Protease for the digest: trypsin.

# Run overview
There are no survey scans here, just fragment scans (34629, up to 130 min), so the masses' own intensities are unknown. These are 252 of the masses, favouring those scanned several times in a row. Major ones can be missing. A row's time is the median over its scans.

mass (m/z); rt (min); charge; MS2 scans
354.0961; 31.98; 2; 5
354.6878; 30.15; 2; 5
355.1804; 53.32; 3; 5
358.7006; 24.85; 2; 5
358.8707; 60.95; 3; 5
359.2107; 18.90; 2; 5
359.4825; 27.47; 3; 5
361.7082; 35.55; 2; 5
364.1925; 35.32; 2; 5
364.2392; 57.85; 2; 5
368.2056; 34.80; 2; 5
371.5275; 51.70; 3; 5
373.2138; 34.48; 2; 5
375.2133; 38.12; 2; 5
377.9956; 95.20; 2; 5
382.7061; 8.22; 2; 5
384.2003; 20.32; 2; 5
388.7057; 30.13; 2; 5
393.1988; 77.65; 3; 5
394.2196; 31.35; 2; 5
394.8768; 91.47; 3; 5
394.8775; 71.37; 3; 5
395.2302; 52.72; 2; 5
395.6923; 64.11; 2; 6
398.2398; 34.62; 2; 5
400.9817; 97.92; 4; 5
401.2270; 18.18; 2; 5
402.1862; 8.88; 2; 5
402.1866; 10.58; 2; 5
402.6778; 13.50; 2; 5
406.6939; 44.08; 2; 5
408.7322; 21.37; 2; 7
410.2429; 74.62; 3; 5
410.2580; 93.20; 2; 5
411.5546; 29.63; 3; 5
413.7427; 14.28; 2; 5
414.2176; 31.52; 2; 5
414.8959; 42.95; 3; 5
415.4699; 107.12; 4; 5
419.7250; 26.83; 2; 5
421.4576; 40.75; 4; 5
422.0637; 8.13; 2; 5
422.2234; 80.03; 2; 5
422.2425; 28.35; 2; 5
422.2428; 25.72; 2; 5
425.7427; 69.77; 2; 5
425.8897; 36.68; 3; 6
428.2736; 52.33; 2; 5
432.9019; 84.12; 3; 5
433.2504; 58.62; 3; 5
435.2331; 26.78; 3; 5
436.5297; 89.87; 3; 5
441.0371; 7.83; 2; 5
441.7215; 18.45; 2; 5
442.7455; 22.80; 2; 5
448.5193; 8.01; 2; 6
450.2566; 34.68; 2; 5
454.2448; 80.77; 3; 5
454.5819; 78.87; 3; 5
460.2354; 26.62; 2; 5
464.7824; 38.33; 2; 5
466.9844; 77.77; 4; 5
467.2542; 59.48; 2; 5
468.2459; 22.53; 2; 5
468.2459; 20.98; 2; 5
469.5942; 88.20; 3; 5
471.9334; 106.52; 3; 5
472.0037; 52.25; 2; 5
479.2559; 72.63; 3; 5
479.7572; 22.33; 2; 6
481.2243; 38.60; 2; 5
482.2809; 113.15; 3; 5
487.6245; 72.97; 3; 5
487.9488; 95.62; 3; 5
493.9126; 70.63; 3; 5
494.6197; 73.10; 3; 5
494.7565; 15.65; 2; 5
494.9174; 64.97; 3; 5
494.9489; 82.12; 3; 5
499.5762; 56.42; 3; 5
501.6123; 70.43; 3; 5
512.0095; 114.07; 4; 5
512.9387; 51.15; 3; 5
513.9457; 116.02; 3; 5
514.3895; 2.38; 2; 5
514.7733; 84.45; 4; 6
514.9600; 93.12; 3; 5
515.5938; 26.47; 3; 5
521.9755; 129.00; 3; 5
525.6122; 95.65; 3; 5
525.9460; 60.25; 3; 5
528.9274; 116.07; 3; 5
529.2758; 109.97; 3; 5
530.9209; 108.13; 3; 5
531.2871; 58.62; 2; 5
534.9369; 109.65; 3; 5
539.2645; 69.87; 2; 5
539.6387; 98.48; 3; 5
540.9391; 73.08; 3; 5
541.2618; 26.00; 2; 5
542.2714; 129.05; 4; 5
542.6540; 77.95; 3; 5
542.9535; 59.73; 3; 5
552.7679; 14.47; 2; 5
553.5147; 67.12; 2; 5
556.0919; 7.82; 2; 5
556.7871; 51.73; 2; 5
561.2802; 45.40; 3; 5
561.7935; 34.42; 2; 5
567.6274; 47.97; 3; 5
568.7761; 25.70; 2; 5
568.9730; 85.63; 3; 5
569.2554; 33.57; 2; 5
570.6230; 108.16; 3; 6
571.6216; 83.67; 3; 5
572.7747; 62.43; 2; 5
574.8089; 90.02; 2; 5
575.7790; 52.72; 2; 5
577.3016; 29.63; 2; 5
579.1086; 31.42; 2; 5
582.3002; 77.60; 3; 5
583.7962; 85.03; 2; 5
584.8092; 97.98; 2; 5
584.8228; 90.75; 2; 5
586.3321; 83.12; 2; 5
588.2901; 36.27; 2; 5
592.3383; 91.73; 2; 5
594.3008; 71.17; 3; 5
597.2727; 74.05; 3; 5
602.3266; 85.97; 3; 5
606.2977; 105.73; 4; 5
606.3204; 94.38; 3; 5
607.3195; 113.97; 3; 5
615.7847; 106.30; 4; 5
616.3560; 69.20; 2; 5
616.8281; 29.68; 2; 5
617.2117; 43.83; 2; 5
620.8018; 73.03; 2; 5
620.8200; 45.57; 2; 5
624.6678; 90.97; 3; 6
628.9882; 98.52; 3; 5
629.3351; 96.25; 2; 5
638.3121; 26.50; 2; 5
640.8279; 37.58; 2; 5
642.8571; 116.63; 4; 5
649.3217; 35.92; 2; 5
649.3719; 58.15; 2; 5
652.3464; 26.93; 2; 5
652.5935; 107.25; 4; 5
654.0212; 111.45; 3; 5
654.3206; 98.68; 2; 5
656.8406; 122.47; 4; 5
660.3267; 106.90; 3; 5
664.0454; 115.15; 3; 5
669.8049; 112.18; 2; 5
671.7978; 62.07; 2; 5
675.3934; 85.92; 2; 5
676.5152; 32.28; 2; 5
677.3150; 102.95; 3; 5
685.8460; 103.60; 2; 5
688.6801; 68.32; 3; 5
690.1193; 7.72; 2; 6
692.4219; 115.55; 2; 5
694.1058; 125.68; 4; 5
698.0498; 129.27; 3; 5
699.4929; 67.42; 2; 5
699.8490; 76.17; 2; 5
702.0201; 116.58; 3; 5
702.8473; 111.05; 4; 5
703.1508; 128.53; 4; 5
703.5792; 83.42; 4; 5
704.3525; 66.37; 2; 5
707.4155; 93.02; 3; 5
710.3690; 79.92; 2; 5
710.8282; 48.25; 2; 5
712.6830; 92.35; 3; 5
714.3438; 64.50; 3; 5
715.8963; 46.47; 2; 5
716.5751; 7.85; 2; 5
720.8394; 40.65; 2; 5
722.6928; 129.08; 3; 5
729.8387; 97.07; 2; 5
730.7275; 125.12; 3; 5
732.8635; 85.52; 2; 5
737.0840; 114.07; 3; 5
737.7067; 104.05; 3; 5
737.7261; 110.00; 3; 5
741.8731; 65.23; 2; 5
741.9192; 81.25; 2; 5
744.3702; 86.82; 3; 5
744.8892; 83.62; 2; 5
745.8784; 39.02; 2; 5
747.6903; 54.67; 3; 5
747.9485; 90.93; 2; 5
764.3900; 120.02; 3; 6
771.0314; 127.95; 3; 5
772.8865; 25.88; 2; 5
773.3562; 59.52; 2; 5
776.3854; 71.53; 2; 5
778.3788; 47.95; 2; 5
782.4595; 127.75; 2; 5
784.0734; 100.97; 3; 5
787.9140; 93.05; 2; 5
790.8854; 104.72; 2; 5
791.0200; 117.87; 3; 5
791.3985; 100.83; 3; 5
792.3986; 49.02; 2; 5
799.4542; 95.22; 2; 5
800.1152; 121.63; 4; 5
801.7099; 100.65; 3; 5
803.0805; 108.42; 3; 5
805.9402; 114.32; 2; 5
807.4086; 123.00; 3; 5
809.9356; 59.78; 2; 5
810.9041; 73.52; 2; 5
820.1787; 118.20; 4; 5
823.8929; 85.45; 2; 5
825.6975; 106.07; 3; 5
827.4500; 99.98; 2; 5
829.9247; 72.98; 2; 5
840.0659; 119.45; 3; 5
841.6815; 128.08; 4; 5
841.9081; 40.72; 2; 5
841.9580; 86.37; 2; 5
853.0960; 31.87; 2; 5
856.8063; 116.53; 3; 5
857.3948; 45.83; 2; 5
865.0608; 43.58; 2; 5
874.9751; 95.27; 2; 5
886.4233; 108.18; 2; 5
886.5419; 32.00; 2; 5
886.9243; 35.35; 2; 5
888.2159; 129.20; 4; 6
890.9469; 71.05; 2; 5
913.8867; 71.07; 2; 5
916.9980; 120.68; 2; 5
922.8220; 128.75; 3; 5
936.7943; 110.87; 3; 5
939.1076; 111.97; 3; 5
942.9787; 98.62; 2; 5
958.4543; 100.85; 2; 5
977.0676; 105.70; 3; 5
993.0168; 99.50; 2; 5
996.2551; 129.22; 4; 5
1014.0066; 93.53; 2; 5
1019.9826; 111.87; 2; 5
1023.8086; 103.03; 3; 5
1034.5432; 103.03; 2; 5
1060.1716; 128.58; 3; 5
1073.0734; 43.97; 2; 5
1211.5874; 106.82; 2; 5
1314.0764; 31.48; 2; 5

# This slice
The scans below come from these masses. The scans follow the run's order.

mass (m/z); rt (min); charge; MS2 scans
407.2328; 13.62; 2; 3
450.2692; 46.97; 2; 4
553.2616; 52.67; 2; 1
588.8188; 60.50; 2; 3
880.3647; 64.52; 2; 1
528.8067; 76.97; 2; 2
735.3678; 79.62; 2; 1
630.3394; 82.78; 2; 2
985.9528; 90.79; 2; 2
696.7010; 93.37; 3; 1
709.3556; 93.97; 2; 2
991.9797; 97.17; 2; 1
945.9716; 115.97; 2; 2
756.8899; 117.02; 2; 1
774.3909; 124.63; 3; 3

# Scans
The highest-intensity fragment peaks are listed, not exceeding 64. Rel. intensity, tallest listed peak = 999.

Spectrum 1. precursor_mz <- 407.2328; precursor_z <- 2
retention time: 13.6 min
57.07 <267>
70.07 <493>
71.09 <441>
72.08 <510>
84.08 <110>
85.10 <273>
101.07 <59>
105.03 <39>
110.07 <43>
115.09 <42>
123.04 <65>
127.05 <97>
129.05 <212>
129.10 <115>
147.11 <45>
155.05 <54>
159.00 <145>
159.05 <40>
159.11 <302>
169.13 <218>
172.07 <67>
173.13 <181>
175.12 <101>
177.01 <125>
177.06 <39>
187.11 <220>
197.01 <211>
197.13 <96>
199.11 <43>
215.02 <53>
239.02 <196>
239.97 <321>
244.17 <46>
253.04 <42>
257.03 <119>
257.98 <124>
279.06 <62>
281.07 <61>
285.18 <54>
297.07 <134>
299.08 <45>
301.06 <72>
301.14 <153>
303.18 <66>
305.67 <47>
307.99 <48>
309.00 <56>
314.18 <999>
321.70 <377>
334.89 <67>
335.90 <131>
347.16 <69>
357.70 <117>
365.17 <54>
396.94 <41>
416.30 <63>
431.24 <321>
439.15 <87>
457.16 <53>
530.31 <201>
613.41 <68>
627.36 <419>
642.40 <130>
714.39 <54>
Assignments:
314.18: y_5²⁺
72.08: immonium V
70.07: immonium P
627.36: y_5
431.24: y_3
159.11: a_2
187.11: b_2
169.13: int. PV-CO
530.31: y_4
357.70: y_6²⁺
175.12: y_1
197.13: int. PV
303.18: y_2
101.07: immonium Q
714.39: y_6
305.67: y_5-NH3²⁺
Putative peptide: VSPVQQR - very high

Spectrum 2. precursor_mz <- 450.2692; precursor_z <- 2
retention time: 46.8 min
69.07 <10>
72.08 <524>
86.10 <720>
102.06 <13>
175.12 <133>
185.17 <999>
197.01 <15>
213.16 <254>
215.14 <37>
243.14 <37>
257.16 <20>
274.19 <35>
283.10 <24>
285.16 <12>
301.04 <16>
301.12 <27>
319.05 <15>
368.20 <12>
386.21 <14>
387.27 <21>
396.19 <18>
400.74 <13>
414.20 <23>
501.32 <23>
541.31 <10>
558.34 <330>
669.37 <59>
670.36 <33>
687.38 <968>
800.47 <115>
Assignments:
185.17: a_2
687.38: y_6
86.10: immonium L/I
72.08: immonium V
558.34: y_5
213.16: b_2
175.12: y_1
800.47: y_7
669.37: y_6-H2O
215.14: int. IE-CO
243.14: int. IE
274.19: y_2
670.36: y_6-NH3
301.12: int. EGN
283.10: int. EGN-H2O
414.20: int. IEGN
501.32: y_4
387.27: y_3
257.16: y_2-NH3
400.74: y_7²⁺
102.06: immonium E
285.16: int. GNL
541.31: y_5-NH3
Putative peptide: VIEGNLVR - very high

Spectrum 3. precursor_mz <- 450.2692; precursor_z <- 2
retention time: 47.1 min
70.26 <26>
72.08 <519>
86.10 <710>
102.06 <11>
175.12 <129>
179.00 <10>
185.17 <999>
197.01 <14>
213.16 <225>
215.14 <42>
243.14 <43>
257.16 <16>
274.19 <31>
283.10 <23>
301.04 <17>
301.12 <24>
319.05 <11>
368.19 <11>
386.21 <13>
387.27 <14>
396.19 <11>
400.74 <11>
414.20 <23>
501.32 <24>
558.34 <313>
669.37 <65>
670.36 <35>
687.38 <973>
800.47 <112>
The same precursor as scan 2 and at about the same time. The peaks in common include scan 2's y_1, y_2, y_3, y_4, y_5, y_6, y_7 and y_7²⁺.
Assignments:
185.17: a_2
687.38: y_6
86.10: immonium L/I
72.08: immonium V
558.34: y_5
213.16: b_2
175.12: y_1
800.47: y_7
669.37: y_6-H2O
243.14: int. IE
215.14: int. IE-CO
670.36: y_6-NH3
274.19: y_2
301.12: int. EGN
501.32: y_4
414.20: int. IEGN
283.10: int. EGN-H2O
257.16: y_2-NH3
387.27: y_3
400.74: y_7²⁺
102.06: immonium E
Putative peptide: VIEGNLVR - very high

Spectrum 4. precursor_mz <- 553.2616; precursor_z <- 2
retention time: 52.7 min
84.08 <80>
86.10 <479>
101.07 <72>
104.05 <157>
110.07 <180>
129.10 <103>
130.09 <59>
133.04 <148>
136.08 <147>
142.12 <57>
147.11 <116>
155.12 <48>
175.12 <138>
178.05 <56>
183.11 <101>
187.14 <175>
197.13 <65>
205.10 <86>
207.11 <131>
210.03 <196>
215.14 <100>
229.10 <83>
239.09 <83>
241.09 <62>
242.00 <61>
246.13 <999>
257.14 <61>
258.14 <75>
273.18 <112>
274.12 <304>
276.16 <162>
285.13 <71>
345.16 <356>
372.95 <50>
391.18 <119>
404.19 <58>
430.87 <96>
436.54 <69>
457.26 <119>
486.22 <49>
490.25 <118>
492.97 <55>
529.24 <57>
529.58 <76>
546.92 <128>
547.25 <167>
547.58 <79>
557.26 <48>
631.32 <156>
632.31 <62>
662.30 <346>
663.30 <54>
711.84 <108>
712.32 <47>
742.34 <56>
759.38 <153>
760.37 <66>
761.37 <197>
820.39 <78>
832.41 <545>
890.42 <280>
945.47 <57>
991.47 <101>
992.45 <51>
Assignments:
246.13: a_2
832.41: y_8
86.10: immonium L/I
345.16: b_3
662.30: y_6
274.12: b_2
761.37: y_7
276.16: y_2
133.04: a_1
391.18: y_3
490.25: y_4
147.11: y_1
129.10: y_1-H2O
84.08: immonium K-NH3
258.14: y_2-H2O
130.09: y_1-NH3
Putative peptide: C[Carbamidomethyl]LAVGDVDEK - very high

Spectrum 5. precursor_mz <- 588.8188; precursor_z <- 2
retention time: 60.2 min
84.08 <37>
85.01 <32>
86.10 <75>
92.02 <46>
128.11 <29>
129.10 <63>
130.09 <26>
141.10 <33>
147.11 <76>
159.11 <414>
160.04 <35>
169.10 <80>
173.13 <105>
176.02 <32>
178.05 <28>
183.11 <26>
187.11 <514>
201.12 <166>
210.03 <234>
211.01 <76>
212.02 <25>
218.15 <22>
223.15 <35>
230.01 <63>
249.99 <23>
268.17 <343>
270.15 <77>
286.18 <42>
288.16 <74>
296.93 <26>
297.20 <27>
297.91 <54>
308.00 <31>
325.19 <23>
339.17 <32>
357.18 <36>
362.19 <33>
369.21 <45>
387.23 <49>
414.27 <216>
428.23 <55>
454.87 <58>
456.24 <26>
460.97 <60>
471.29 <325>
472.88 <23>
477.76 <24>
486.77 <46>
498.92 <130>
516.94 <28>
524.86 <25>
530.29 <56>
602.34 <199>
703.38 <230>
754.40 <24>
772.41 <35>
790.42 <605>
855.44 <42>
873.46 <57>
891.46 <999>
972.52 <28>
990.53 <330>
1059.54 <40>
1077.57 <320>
Assignments:
891.46: y_9
790.42: y_8
187.11: b_2
159.11: a_2
268.17: b_3-H2O
990.53: y_10
471.29: y_5
1077.57: y_11
703.38: y_7
414.27: y_4
602.34: y_6
201.12: int. VT
173.13: int. VT-CO
169.10: b_2-H2O
270.15: int. SVT-H2O
147.11: y_1
86.10: immonium L/I
288.16: int. SVT
129.10: y_1-H2O
873.46: y_9-H2O
530.29: y_11-H2O²⁺
387.23: b_4
486.77: y_10-H2O²⁺
369.21: b_4-H2O
286.18: b_3
84.08: immonium K-NH3
772.41: y_8-H2O
972.52: y_10-H2O
183.11: int. VT-H2O
130.09: y_1-NH3
325.19: int. GPGL
Putative peptide: VSVTSTMGPGLK - very high

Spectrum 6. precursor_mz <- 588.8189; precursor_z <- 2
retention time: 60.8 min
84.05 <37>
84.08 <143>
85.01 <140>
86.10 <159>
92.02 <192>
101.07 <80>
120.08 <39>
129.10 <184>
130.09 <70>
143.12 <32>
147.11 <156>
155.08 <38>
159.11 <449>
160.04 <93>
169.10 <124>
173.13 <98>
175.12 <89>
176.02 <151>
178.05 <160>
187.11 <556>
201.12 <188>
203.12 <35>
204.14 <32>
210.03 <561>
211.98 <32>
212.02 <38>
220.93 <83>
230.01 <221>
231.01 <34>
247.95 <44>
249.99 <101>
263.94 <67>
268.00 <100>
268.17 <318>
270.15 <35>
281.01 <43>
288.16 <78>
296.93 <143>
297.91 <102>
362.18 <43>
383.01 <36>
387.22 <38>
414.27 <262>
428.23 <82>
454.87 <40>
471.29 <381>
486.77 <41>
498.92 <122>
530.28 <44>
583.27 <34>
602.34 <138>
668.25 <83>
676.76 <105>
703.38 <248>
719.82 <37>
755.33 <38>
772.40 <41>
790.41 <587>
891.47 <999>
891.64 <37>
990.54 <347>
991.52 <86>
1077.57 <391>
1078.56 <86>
Same precursor as scan 5. The peaks in common include that scan's y_4, y_5, y_6, y_7, y_8, y_9, y_10 and y_11.
Assignments:
891.47: y_9
790.41: y_8
187.11: b_2
159.11: a_2
1077.57: y_11
471.29: y_5
990.54: y_10
268.17: b_3-H2O
414.27: y_4
703.38: y_7
201.12: int. VT
129.10: y_1-H2O
86.10: immonium L/I
147.11: y_1
84.08: immonium K-NH3
602.34: y_6
169.10: b_2-H2O
173.13: int. VT-CO
288.16: int. SVT
130.09: y_1-NH3
530.28: y_11-H2O²⁺
772.40: y_8-H2O
486.77: y_10-H2O²⁺
387.22: b_4
155.08: int. GP
270.15: int. SVT-H2O
Putative peptide: VSVTSTMGPGLK - very high

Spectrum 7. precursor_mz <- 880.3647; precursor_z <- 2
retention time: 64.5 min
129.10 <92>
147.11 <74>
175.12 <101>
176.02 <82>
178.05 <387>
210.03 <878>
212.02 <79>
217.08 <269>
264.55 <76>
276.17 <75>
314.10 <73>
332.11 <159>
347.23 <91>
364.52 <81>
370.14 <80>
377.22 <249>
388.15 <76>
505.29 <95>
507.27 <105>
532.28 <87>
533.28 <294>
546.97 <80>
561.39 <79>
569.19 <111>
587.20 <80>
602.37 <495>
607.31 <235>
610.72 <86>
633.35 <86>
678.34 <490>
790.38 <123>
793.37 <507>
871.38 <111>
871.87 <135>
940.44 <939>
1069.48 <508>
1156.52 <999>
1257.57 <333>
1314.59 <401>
Assignments:
1156.52: y_10
940.44: y_8
1069.48: y_9
793.37: y_7
678.34: y_6
1314.59: y_12
1257.57: y_11
217.08: b_2
377.22: y_3
607.31: y_5
332.11: b_3
871.87: parent-NH3²⁺
871.38: parent-H2O²⁺
175.12: y_1
587.20: b_6-NH3
388.15: int. DNGT
276.17: y_2
314.10: b_3-H2O
Putative peptide: TDDNGTSEFDATETTR - very high

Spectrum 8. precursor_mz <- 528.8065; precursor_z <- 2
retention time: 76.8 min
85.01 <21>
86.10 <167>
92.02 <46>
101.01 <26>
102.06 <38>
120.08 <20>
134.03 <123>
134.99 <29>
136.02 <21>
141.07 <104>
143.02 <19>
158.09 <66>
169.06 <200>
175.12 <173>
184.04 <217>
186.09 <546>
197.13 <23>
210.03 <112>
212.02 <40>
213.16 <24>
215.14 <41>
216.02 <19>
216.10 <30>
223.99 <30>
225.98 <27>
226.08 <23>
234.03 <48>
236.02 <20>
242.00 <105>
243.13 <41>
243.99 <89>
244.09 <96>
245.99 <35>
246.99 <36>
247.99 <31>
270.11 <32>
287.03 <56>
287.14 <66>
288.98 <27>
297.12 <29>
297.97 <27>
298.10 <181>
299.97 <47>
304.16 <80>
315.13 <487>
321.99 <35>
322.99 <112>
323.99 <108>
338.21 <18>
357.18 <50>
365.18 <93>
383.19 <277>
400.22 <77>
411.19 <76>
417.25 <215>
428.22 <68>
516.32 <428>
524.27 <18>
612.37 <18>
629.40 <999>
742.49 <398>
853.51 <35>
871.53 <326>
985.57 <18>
Assignments:
629.40: y_5
186.09: b_2
315.13: b_3
516.32: y_4
742.49: y_6
871.53: y_7
417.25: y_3
169.06: b_2-NH3
298.10: b_3-NH3
175.12: y_1
86.10: immonium L/I
244.09: int. NE
304.16: y_2
400.22: y_3-NH3
411.19: b_4-NH3
428.22: b_4
158.09: a_2
287.14: a_3
357.18: int. NEI
215.14: int. EI-CO
243.13: int. EI
102.06: immonium E
853.51: y_7-H2O
216.10: int. NE-CO
297.12: b_3-H2O
213.16: int. LV
226.08: int. NE-H2O
985.57: y_8
524.27: b_5-NH3
612.37: y_5-NH3
Putative peptide: ANEILVLER - very high

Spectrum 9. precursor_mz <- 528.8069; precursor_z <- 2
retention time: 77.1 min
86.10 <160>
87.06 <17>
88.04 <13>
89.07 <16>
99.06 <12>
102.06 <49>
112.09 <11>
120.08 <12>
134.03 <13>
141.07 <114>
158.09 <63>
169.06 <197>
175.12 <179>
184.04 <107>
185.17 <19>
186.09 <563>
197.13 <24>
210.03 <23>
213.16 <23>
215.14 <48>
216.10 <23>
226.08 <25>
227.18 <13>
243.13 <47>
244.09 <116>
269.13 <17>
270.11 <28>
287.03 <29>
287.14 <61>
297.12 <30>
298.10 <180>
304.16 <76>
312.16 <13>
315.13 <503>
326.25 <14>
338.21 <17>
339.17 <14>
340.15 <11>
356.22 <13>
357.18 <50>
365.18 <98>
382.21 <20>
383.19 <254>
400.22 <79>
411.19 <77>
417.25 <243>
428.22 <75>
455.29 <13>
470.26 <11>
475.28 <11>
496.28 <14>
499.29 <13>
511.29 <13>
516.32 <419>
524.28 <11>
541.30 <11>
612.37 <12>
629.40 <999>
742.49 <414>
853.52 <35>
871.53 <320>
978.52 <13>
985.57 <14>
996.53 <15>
The same precursor as scan 8 and at about the same time. The peaks in common include that scan's y_1, y_2, y_3, y_4, y_5, y_6, y_7 and y_8.
Assignments:
629.40: y_5
186.09: b_2
315.13: b_3
516.32: y_4
742.49: y_6
871.53: y_7
417.25: y_3
169.06: b_2-NH3
298.10: b_3-NH3
175.12: y_1
86.10: immonium L/I
244.09: int. NE
400.22: y_3-NH3
411.19: b_4-NH3
304.16: y_2
428.22: b_4
158.09: a_2
287.14: a_3
357.18: int. NEI
102.06: immonium E
215.14: int. EI-CO
243.13: int. EI
853.52: y_7-H2O
297.12: b_3-H2O
226.08: int. NE-H2O
213.16: int. LV
216.10: int. NE-CO
185.17: int. LV-CO
87.06: immonium N
338.21: int. EIL-H2O
339.17: int. NEI-H2O
326.25: int. ILV
985.57: y_8
499.29: y_4-NH3
455.29: int. EILV
227.18: int. IL
356.22: int. EIL
612.37: y_5-NH3
112.09: immonium R-NH3
524.28: b_5-NH3
470.26: int. NEIL
541.30: b_5
Putative peptide: ANEILVLER - very high

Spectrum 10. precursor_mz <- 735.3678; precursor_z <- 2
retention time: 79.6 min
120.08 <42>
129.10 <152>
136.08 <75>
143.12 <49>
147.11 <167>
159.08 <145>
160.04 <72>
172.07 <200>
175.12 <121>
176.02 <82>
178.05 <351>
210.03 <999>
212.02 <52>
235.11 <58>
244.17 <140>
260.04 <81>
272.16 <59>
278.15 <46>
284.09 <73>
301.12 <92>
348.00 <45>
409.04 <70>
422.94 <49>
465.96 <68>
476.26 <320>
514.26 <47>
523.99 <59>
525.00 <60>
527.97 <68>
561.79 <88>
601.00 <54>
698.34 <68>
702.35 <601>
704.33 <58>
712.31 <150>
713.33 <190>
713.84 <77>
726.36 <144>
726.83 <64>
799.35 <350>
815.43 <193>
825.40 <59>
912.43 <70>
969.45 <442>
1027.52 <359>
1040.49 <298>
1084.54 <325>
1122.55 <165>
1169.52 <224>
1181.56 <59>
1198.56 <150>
Assignments:
702.35: y_6
1027.52: y_9
1084.54: y_10
476.26: y_4
815.43: y_7
147.11: y_1
129.10: y_1-H2O
1198.56: y_11
159.08: b_2
726.36: parent-H2O²⁺
244.17: a_3
272.16: b_3
1181.56: y_11-NH3
514.26: y_9²⁺
278.15: y_2
Putative peptide: TGLNGPDLPEPTMK - very high
Apparently also in the isolation window: NGEEAGLSGSFMDR (2+, m/z 735.32): b_2 172.07, y_1 175.12, b_3 301.12, y_6 712.31, y_7 799.35, y_8 912.43, y_9 969.45, y_10 1040.49

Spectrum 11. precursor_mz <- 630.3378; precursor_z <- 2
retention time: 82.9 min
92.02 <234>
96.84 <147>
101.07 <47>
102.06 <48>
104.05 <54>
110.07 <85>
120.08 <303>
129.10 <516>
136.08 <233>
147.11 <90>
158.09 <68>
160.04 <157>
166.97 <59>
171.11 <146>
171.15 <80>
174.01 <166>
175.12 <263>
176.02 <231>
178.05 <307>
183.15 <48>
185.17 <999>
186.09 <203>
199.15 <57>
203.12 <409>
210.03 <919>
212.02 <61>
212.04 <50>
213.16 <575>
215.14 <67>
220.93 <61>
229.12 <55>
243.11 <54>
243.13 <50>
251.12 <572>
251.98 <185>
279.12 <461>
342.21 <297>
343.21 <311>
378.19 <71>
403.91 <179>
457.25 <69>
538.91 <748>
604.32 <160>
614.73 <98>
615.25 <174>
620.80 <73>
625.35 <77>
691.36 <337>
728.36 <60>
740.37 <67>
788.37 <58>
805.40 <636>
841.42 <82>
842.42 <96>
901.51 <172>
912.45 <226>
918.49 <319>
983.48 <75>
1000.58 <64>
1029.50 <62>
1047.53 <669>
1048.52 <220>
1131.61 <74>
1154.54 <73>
Assignments:
185.17: a_2
1047.53: y_9
805.40: y_7
213.16: b_2
691.36: y_6
918.49: y_8
343.21: y_3
120.08: immonium F
342.21: b_3
175.12: y_1
604.32: y_5
457.25: y_4
158.09: y_1-NH3
788.37: y_7-NH3
102.06: immonium E
Putative peptide: LVELNSFNPAR - high

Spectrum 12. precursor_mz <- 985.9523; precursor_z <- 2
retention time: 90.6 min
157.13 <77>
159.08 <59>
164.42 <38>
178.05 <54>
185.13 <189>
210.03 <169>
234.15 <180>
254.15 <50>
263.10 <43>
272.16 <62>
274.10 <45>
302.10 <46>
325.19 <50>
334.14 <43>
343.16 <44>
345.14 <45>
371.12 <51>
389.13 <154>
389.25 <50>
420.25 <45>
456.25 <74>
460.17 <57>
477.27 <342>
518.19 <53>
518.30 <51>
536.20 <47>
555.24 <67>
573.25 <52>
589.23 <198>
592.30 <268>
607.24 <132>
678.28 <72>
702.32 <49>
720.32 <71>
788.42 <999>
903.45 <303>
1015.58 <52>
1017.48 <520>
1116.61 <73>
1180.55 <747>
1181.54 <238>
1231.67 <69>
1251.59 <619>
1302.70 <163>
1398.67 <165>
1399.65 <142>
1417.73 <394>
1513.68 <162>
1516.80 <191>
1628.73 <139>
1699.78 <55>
Assignments:
788.42: y_8
1180.55: y_11
1251.59: y_12
1017.48: y_10
477.27: y_5
903.45: y_9
592.30: y_6
185.13: b_2
234.15: y_2
1398.67: y_13
1513.68: y_14
389.13: int. SADD
1628.73: y_15
157.13: a_2
720.32: b_7
555.24: b_6-H2O
272.16: b_3
159.08: int. AS
1699.78: y_16
573.25: b_6
254.15: b_3-H2O
325.19: b_4-H2O
702.32: b_7-H2O
302.10: int. ADD
345.14: int. ASAD
274.10: int. SAD
420.25: y_4
334.14: int. DFA
263.10: int. DF
Putative peptide: IASADDFAYNDPVDGSVSK - very high
Apparently also in the isolation window: AVGDLVDADTGEIVVEGGKK (2+, m/z 986.52): b_4 343.16, y_4 389.25, y_5 518.30, y_10 1015.58, y_13 1302.70, y_14 1417.73, y_15 1516.80

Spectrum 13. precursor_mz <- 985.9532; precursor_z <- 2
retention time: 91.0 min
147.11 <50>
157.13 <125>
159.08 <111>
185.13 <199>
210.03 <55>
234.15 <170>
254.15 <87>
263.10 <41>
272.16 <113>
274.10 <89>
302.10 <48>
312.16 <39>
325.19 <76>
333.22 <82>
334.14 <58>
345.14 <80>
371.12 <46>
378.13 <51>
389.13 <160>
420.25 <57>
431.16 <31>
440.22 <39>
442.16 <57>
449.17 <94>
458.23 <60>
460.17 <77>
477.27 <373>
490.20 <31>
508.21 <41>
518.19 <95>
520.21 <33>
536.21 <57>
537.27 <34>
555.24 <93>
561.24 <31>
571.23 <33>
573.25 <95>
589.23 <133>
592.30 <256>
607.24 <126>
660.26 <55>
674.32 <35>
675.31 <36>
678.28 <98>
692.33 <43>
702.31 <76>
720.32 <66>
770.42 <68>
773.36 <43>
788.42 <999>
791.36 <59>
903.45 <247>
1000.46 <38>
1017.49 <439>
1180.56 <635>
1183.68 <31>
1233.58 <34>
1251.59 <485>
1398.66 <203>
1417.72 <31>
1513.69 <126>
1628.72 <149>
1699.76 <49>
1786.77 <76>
The same precursor as scan 12 and at about the same time. The peaks in common include that scan's y_9, y_10, y_11, y_12, y_13, y_14, y_15 and y_16.
Assignments:
788.42: y_8
1180.56: y_11
1251.59: y_12
1017.49: y_10
477.27: y_5
592.30: y_6
903.45: y_9
1398.66: y_13
185.13: b_2
234.15: y_2
389.13: int. SADD
1628.72: y_15
1513.69: y_14
157.13: a_2
272.16: b_3
159.08: int. AS
573.25: b_6
449.17: int. ADDF
555.24: b_6-H2O
274.10: int. SAD
254.15: b_3-H2O
333.22: y_3
345.14: int. ASAD
702.31: b_7-H2O
325.19: b_4-H2O
770.42: y_8-H2O
720.32: b_7
458.23: b_5
791.36: b_8
334.14: int. DFA
420.25: y_4
378.13: int. DDF
147.11: y_1
1699.76: y_16
302.10: int. ADD
692.33: a_7
773.36: b_8-H2O
263.10: int. DF
440.22: b_5-H2O
312.16: int. DPV
1000.46: y_10-NH3
1233.58: y_12-H2O
490.20: int. YNDP
Putative peptide: IASADDFAYNDPVDGSVSK - very high

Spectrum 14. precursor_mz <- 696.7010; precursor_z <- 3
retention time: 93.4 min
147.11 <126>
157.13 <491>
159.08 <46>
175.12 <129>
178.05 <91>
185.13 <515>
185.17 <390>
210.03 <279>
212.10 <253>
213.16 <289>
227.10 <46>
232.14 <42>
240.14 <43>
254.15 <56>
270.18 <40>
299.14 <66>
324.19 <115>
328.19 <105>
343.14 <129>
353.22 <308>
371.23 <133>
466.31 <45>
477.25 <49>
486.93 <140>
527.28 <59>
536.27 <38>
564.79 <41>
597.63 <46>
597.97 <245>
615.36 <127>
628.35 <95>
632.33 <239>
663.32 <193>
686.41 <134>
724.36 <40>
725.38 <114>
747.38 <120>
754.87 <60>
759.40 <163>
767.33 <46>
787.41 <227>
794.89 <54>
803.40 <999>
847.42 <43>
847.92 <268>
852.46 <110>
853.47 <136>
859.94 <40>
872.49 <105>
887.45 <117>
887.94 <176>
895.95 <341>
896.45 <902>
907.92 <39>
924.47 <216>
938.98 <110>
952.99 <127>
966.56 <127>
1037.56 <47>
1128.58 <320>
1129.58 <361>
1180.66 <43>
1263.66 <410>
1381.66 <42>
Assignments:
185.13: b_2
157.13: a_2
1129.58: y_10 M+1
895.95: y_16²⁺
1128.58: y_10
663.32: int. PSNINH
686.41: y_6
175.12: y_1
299.14: int. PSN
597.63: y_16³⁺
847.42: y_15²⁺
232.14: y_2
564.79: y_10²⁺
Putative peptide: AIIPSNINHPESEPMIIGR - high
Apparently also in the isolation window: IVGTIPNMPEIHGDGAGVGVR (3+, m/z 697.03): b_2 213.16, b_3 270.18, b_4 371.23, y_7 615.36, y_9 787.41, y_10 924.47, y_13 1263.66

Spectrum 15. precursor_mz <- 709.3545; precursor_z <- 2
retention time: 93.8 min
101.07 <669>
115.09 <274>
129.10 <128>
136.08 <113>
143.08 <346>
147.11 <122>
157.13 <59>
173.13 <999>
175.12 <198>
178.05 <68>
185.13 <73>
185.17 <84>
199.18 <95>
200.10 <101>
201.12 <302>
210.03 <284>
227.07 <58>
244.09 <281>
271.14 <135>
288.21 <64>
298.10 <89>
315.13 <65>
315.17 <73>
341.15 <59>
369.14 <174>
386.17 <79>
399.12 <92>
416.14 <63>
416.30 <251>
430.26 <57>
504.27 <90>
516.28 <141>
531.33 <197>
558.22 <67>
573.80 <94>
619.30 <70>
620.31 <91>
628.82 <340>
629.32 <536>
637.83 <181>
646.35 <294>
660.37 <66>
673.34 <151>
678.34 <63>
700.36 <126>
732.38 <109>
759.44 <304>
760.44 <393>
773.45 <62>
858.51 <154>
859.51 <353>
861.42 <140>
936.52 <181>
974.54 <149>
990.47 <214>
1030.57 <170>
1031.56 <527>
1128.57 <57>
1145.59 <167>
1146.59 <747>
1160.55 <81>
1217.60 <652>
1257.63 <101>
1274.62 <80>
Assignments:
173.13: a_2
1217.60: y_11
201.12: b_2
990.47: y_8
861.42: y_7
129.10: y_1-H2O
700.36: parent-H2O²⁺
147.11: y_1
732.38: y_6
504.27: y_4
315.17: b_4
619.30: y_5
Putative peptide: TVGGLEELDDEIK - very high

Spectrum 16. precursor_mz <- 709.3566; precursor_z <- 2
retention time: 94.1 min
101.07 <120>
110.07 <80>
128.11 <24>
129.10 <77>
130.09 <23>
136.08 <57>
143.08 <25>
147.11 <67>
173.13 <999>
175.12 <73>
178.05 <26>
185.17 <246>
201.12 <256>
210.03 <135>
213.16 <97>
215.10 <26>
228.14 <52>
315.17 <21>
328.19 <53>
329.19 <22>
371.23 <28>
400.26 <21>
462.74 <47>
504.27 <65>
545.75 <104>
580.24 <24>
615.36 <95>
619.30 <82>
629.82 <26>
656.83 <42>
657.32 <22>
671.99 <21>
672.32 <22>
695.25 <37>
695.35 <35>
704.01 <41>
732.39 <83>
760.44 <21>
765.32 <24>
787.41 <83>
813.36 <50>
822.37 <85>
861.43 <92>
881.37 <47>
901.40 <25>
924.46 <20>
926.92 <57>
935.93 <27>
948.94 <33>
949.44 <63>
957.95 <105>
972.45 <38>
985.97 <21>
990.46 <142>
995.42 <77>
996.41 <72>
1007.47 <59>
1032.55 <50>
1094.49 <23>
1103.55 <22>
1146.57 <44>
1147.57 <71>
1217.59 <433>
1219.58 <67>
Same precursor as scan 15 and at about the same time. The peaks in common include scan 15's b_4, y_1, y_4, y_5, y_6, y_7, y_8 and y_11.
Assignments:
173.13: a_2
1217.59: y_11
201.12: b_2
990.46: y_8
861.43: y_7
732.39: y_6
619.30: y_5
129.10: y_1-H2O
147.11: y_1
504.27: y_4
228.14: int. GGL
972.45: y_8-H2O
371.23: y_3-H2O
130.09: y_1-NH3
1103.55: y_9
315.17: b_4
Putative peptide: TVGGLEELDDEIK - very high

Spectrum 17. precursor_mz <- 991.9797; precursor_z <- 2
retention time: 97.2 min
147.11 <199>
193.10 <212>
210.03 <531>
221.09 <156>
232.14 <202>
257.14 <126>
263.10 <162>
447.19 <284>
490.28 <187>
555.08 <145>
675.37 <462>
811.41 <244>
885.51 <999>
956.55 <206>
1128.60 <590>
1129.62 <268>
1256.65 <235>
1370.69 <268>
Assignments: no assignments
Putative peptide: unassigned

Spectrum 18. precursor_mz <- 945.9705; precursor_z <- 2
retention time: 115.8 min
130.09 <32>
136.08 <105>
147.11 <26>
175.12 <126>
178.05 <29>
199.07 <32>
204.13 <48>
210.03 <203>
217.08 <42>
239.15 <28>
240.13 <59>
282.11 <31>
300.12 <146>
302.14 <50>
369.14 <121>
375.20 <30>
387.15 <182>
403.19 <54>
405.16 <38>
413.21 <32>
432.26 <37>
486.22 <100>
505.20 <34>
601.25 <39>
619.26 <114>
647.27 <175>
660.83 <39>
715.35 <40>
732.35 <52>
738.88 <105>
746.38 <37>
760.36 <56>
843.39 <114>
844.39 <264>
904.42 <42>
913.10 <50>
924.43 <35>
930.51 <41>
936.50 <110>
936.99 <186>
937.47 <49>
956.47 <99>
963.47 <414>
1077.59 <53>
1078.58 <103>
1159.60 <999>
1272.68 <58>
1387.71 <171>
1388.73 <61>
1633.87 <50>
Assignments:
1159.60: y_11
963.47: y_9
387.15: b_4-H2O
647.27: int. PDYEAA
1387.71: y_13
300.12: b_3-H2O
619.26: b_6
136.08: immonium Y
486.22: b_5-H2O
1272.68: y_12
403.19: int. TSVD
732.35: b_7
302.14: int. SVD
937.47: parent-NH3²⁺
204.13: y_2
217.08: b_2
601.25: b_6-H2O
405.16: b_4
505.20: int. PDYE
199.07: b_2-H2O
130.09: y_1-NH3
147.11: y_1
Putative peptide: DTTSVDLPVPDYEAAIGK - high

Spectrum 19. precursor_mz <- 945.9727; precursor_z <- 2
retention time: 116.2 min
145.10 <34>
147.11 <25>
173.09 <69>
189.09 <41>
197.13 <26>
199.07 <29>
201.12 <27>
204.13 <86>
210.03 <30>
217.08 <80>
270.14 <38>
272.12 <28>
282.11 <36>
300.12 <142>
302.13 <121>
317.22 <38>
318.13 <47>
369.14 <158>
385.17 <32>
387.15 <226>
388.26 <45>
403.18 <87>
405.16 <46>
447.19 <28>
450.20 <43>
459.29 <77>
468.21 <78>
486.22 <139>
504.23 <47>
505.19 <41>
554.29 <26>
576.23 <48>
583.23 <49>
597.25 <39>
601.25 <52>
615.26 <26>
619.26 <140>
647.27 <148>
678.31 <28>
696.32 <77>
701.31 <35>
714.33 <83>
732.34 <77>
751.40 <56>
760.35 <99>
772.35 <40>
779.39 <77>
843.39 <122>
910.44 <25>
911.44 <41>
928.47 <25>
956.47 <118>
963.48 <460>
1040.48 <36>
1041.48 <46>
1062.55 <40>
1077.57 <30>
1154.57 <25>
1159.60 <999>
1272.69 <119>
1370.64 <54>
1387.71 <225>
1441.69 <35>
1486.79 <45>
Same precursor as scan 18 and at about the same time. The peaks in common include that scan's b_6, b_7, y_1, y_2, y_9, y_11, y_12 and y_13.
Assignments:
1159.60: y_11
963.48: y_9
387.15: b_4-H2O
1387.71: y_13
647.27: int. PDYEAA
300.12: b_3-H2O
619.26: b_6
486.22: b_5-H2O
302.13: int. SVD
1272.69: y_12
403.18: int. TSVD
204.13: y_2
714.33: b_7-H2O
217.08: b_2
459.29: y_5
732.34: b_7
751.40: y_7
601.25: b_6-H2O
576.23: int. PDYEA
318.13: b_3
504.23: b_5
405.16: b_4
1486.79: y_14
388.26: y_4
189.09: a_2
505.19: int. PDYE
1062.55: y_10
317.22: y_3
199.07: b_2-H2O
272.12: int. EAA
197.13: int. PV
928.47: b_9
147.11: y_1
Putative peptide: DTTSVDLPVPDYEAAIGK - very high

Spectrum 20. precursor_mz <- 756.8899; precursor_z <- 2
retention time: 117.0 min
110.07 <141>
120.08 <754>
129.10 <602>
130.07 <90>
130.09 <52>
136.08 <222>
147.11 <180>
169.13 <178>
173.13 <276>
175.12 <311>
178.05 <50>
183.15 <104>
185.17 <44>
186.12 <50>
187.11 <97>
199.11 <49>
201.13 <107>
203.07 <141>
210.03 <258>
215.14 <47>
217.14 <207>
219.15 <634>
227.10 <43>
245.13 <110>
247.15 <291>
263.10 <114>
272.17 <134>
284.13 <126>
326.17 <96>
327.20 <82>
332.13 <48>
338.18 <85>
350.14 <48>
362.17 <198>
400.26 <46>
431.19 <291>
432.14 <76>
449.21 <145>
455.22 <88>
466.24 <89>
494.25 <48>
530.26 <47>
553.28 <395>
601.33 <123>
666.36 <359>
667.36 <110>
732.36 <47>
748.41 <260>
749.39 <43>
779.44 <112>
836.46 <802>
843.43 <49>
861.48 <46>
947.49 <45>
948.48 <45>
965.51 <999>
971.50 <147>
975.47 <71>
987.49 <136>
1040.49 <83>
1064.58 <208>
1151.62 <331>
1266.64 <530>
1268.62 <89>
Assignments:
965.51: y_8
836.46: y_7
120.08: immonium F
219.15: a_2
1266.64: y_11
553.28: y_4
666.36: y_5
1151.62: y_10
175.12: y_1
431.19: b_4-H2O
247.15: b_2
173.13: int. LS-CO
136.08: immonium Y
1064.58: y_9
362.17: b_3
449.21: b_4
203.07: int. DS
263.10: int. FD
779.44: y_6
201.13: int. LS
187.11: int. SV
466.24: y_3
338.18: y_2
350.14: int. FDS
332.13: int. FDS-H2O
530.26: b_5-H2O
947.49: y_8-H2O
948.48: y_8-NH3
Putative peptide: VFDSVEGLLSQYR - very high

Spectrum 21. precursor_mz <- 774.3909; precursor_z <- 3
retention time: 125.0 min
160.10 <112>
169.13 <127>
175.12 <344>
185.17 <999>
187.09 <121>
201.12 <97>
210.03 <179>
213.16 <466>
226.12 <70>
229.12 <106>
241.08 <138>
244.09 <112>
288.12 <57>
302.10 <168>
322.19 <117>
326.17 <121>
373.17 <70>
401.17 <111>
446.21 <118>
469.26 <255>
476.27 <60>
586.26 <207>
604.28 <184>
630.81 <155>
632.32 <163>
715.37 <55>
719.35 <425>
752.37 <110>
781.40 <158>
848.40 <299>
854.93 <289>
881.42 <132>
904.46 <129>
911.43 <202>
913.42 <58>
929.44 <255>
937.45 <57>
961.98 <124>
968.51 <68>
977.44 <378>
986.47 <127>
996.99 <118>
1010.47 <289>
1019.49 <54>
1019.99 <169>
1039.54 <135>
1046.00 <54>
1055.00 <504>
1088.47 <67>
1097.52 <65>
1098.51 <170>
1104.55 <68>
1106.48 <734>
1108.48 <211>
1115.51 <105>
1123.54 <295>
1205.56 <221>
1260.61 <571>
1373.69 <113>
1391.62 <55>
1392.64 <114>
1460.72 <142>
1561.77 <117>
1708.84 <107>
Assignments:
185.17: a_2
1260.61: y_10
1055.00: y_18²⁺
213.16: b_2
175.12: y_1
1123.54: y_9
1010.47: y_8
854.93: y_14²⁺
302.10: int. ADD
781.40: y_13²⁺
630.81: y_10²⁺
1460.72: y_12
881.42: y_7
904.46: y_15²⁺
961.98: y_16²⁺
1561.77: y_13
1373.69: y_11
401.17: int. VADD
752.37: y_6
1708.84: y_14
229.12: int. EV
201.12: int. SI
1104.55: y_19²⁺
476.27: y_4
1046.00: y_18-H2O²⁺
1019.49: y_17²⁺
Putative peptide: IVADDVFTSIHIEEFEVMAR - very high
Apparently also in the isolation window: YGPQGTPVEWVEEESYFFR (3+, m/z 774.02): y_2 322.19, b_4 446.21, y_3 469.26, b_6 604.28, y_4 632.32, y_5 719.35, y_6 848.40, b_9 929.44, y_7 977.44, y_8 1106.48, b_10 1115.51, y_9 1205.56, y_10 1391.62

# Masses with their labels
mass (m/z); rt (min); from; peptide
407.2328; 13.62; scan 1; VSPVQQR
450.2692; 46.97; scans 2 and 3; VIEGNLVR
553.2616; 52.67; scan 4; C[Carbamidomethyl]LAVGDVDEK
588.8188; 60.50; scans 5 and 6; VSVTSTMGPGLK
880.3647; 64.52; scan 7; TDDNGTSEFDATETTR
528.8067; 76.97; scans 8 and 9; ANEILVLER
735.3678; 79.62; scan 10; TGLNGPDLPEPTMK
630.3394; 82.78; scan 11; LVELNSFNPAR
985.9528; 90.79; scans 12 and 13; IASADDFAYNDPVDGSVSK
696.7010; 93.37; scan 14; AIIPSNINHPESEPMIIGR
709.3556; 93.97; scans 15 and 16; TVGGLEELDDEIK
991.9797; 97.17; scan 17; unknown
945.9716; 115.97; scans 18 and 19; DTTSVDLPVPDYEAAIGK
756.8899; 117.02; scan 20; VFDSVEGLLSQYR
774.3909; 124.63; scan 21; IVADDVFTSIHIEEFEVMAR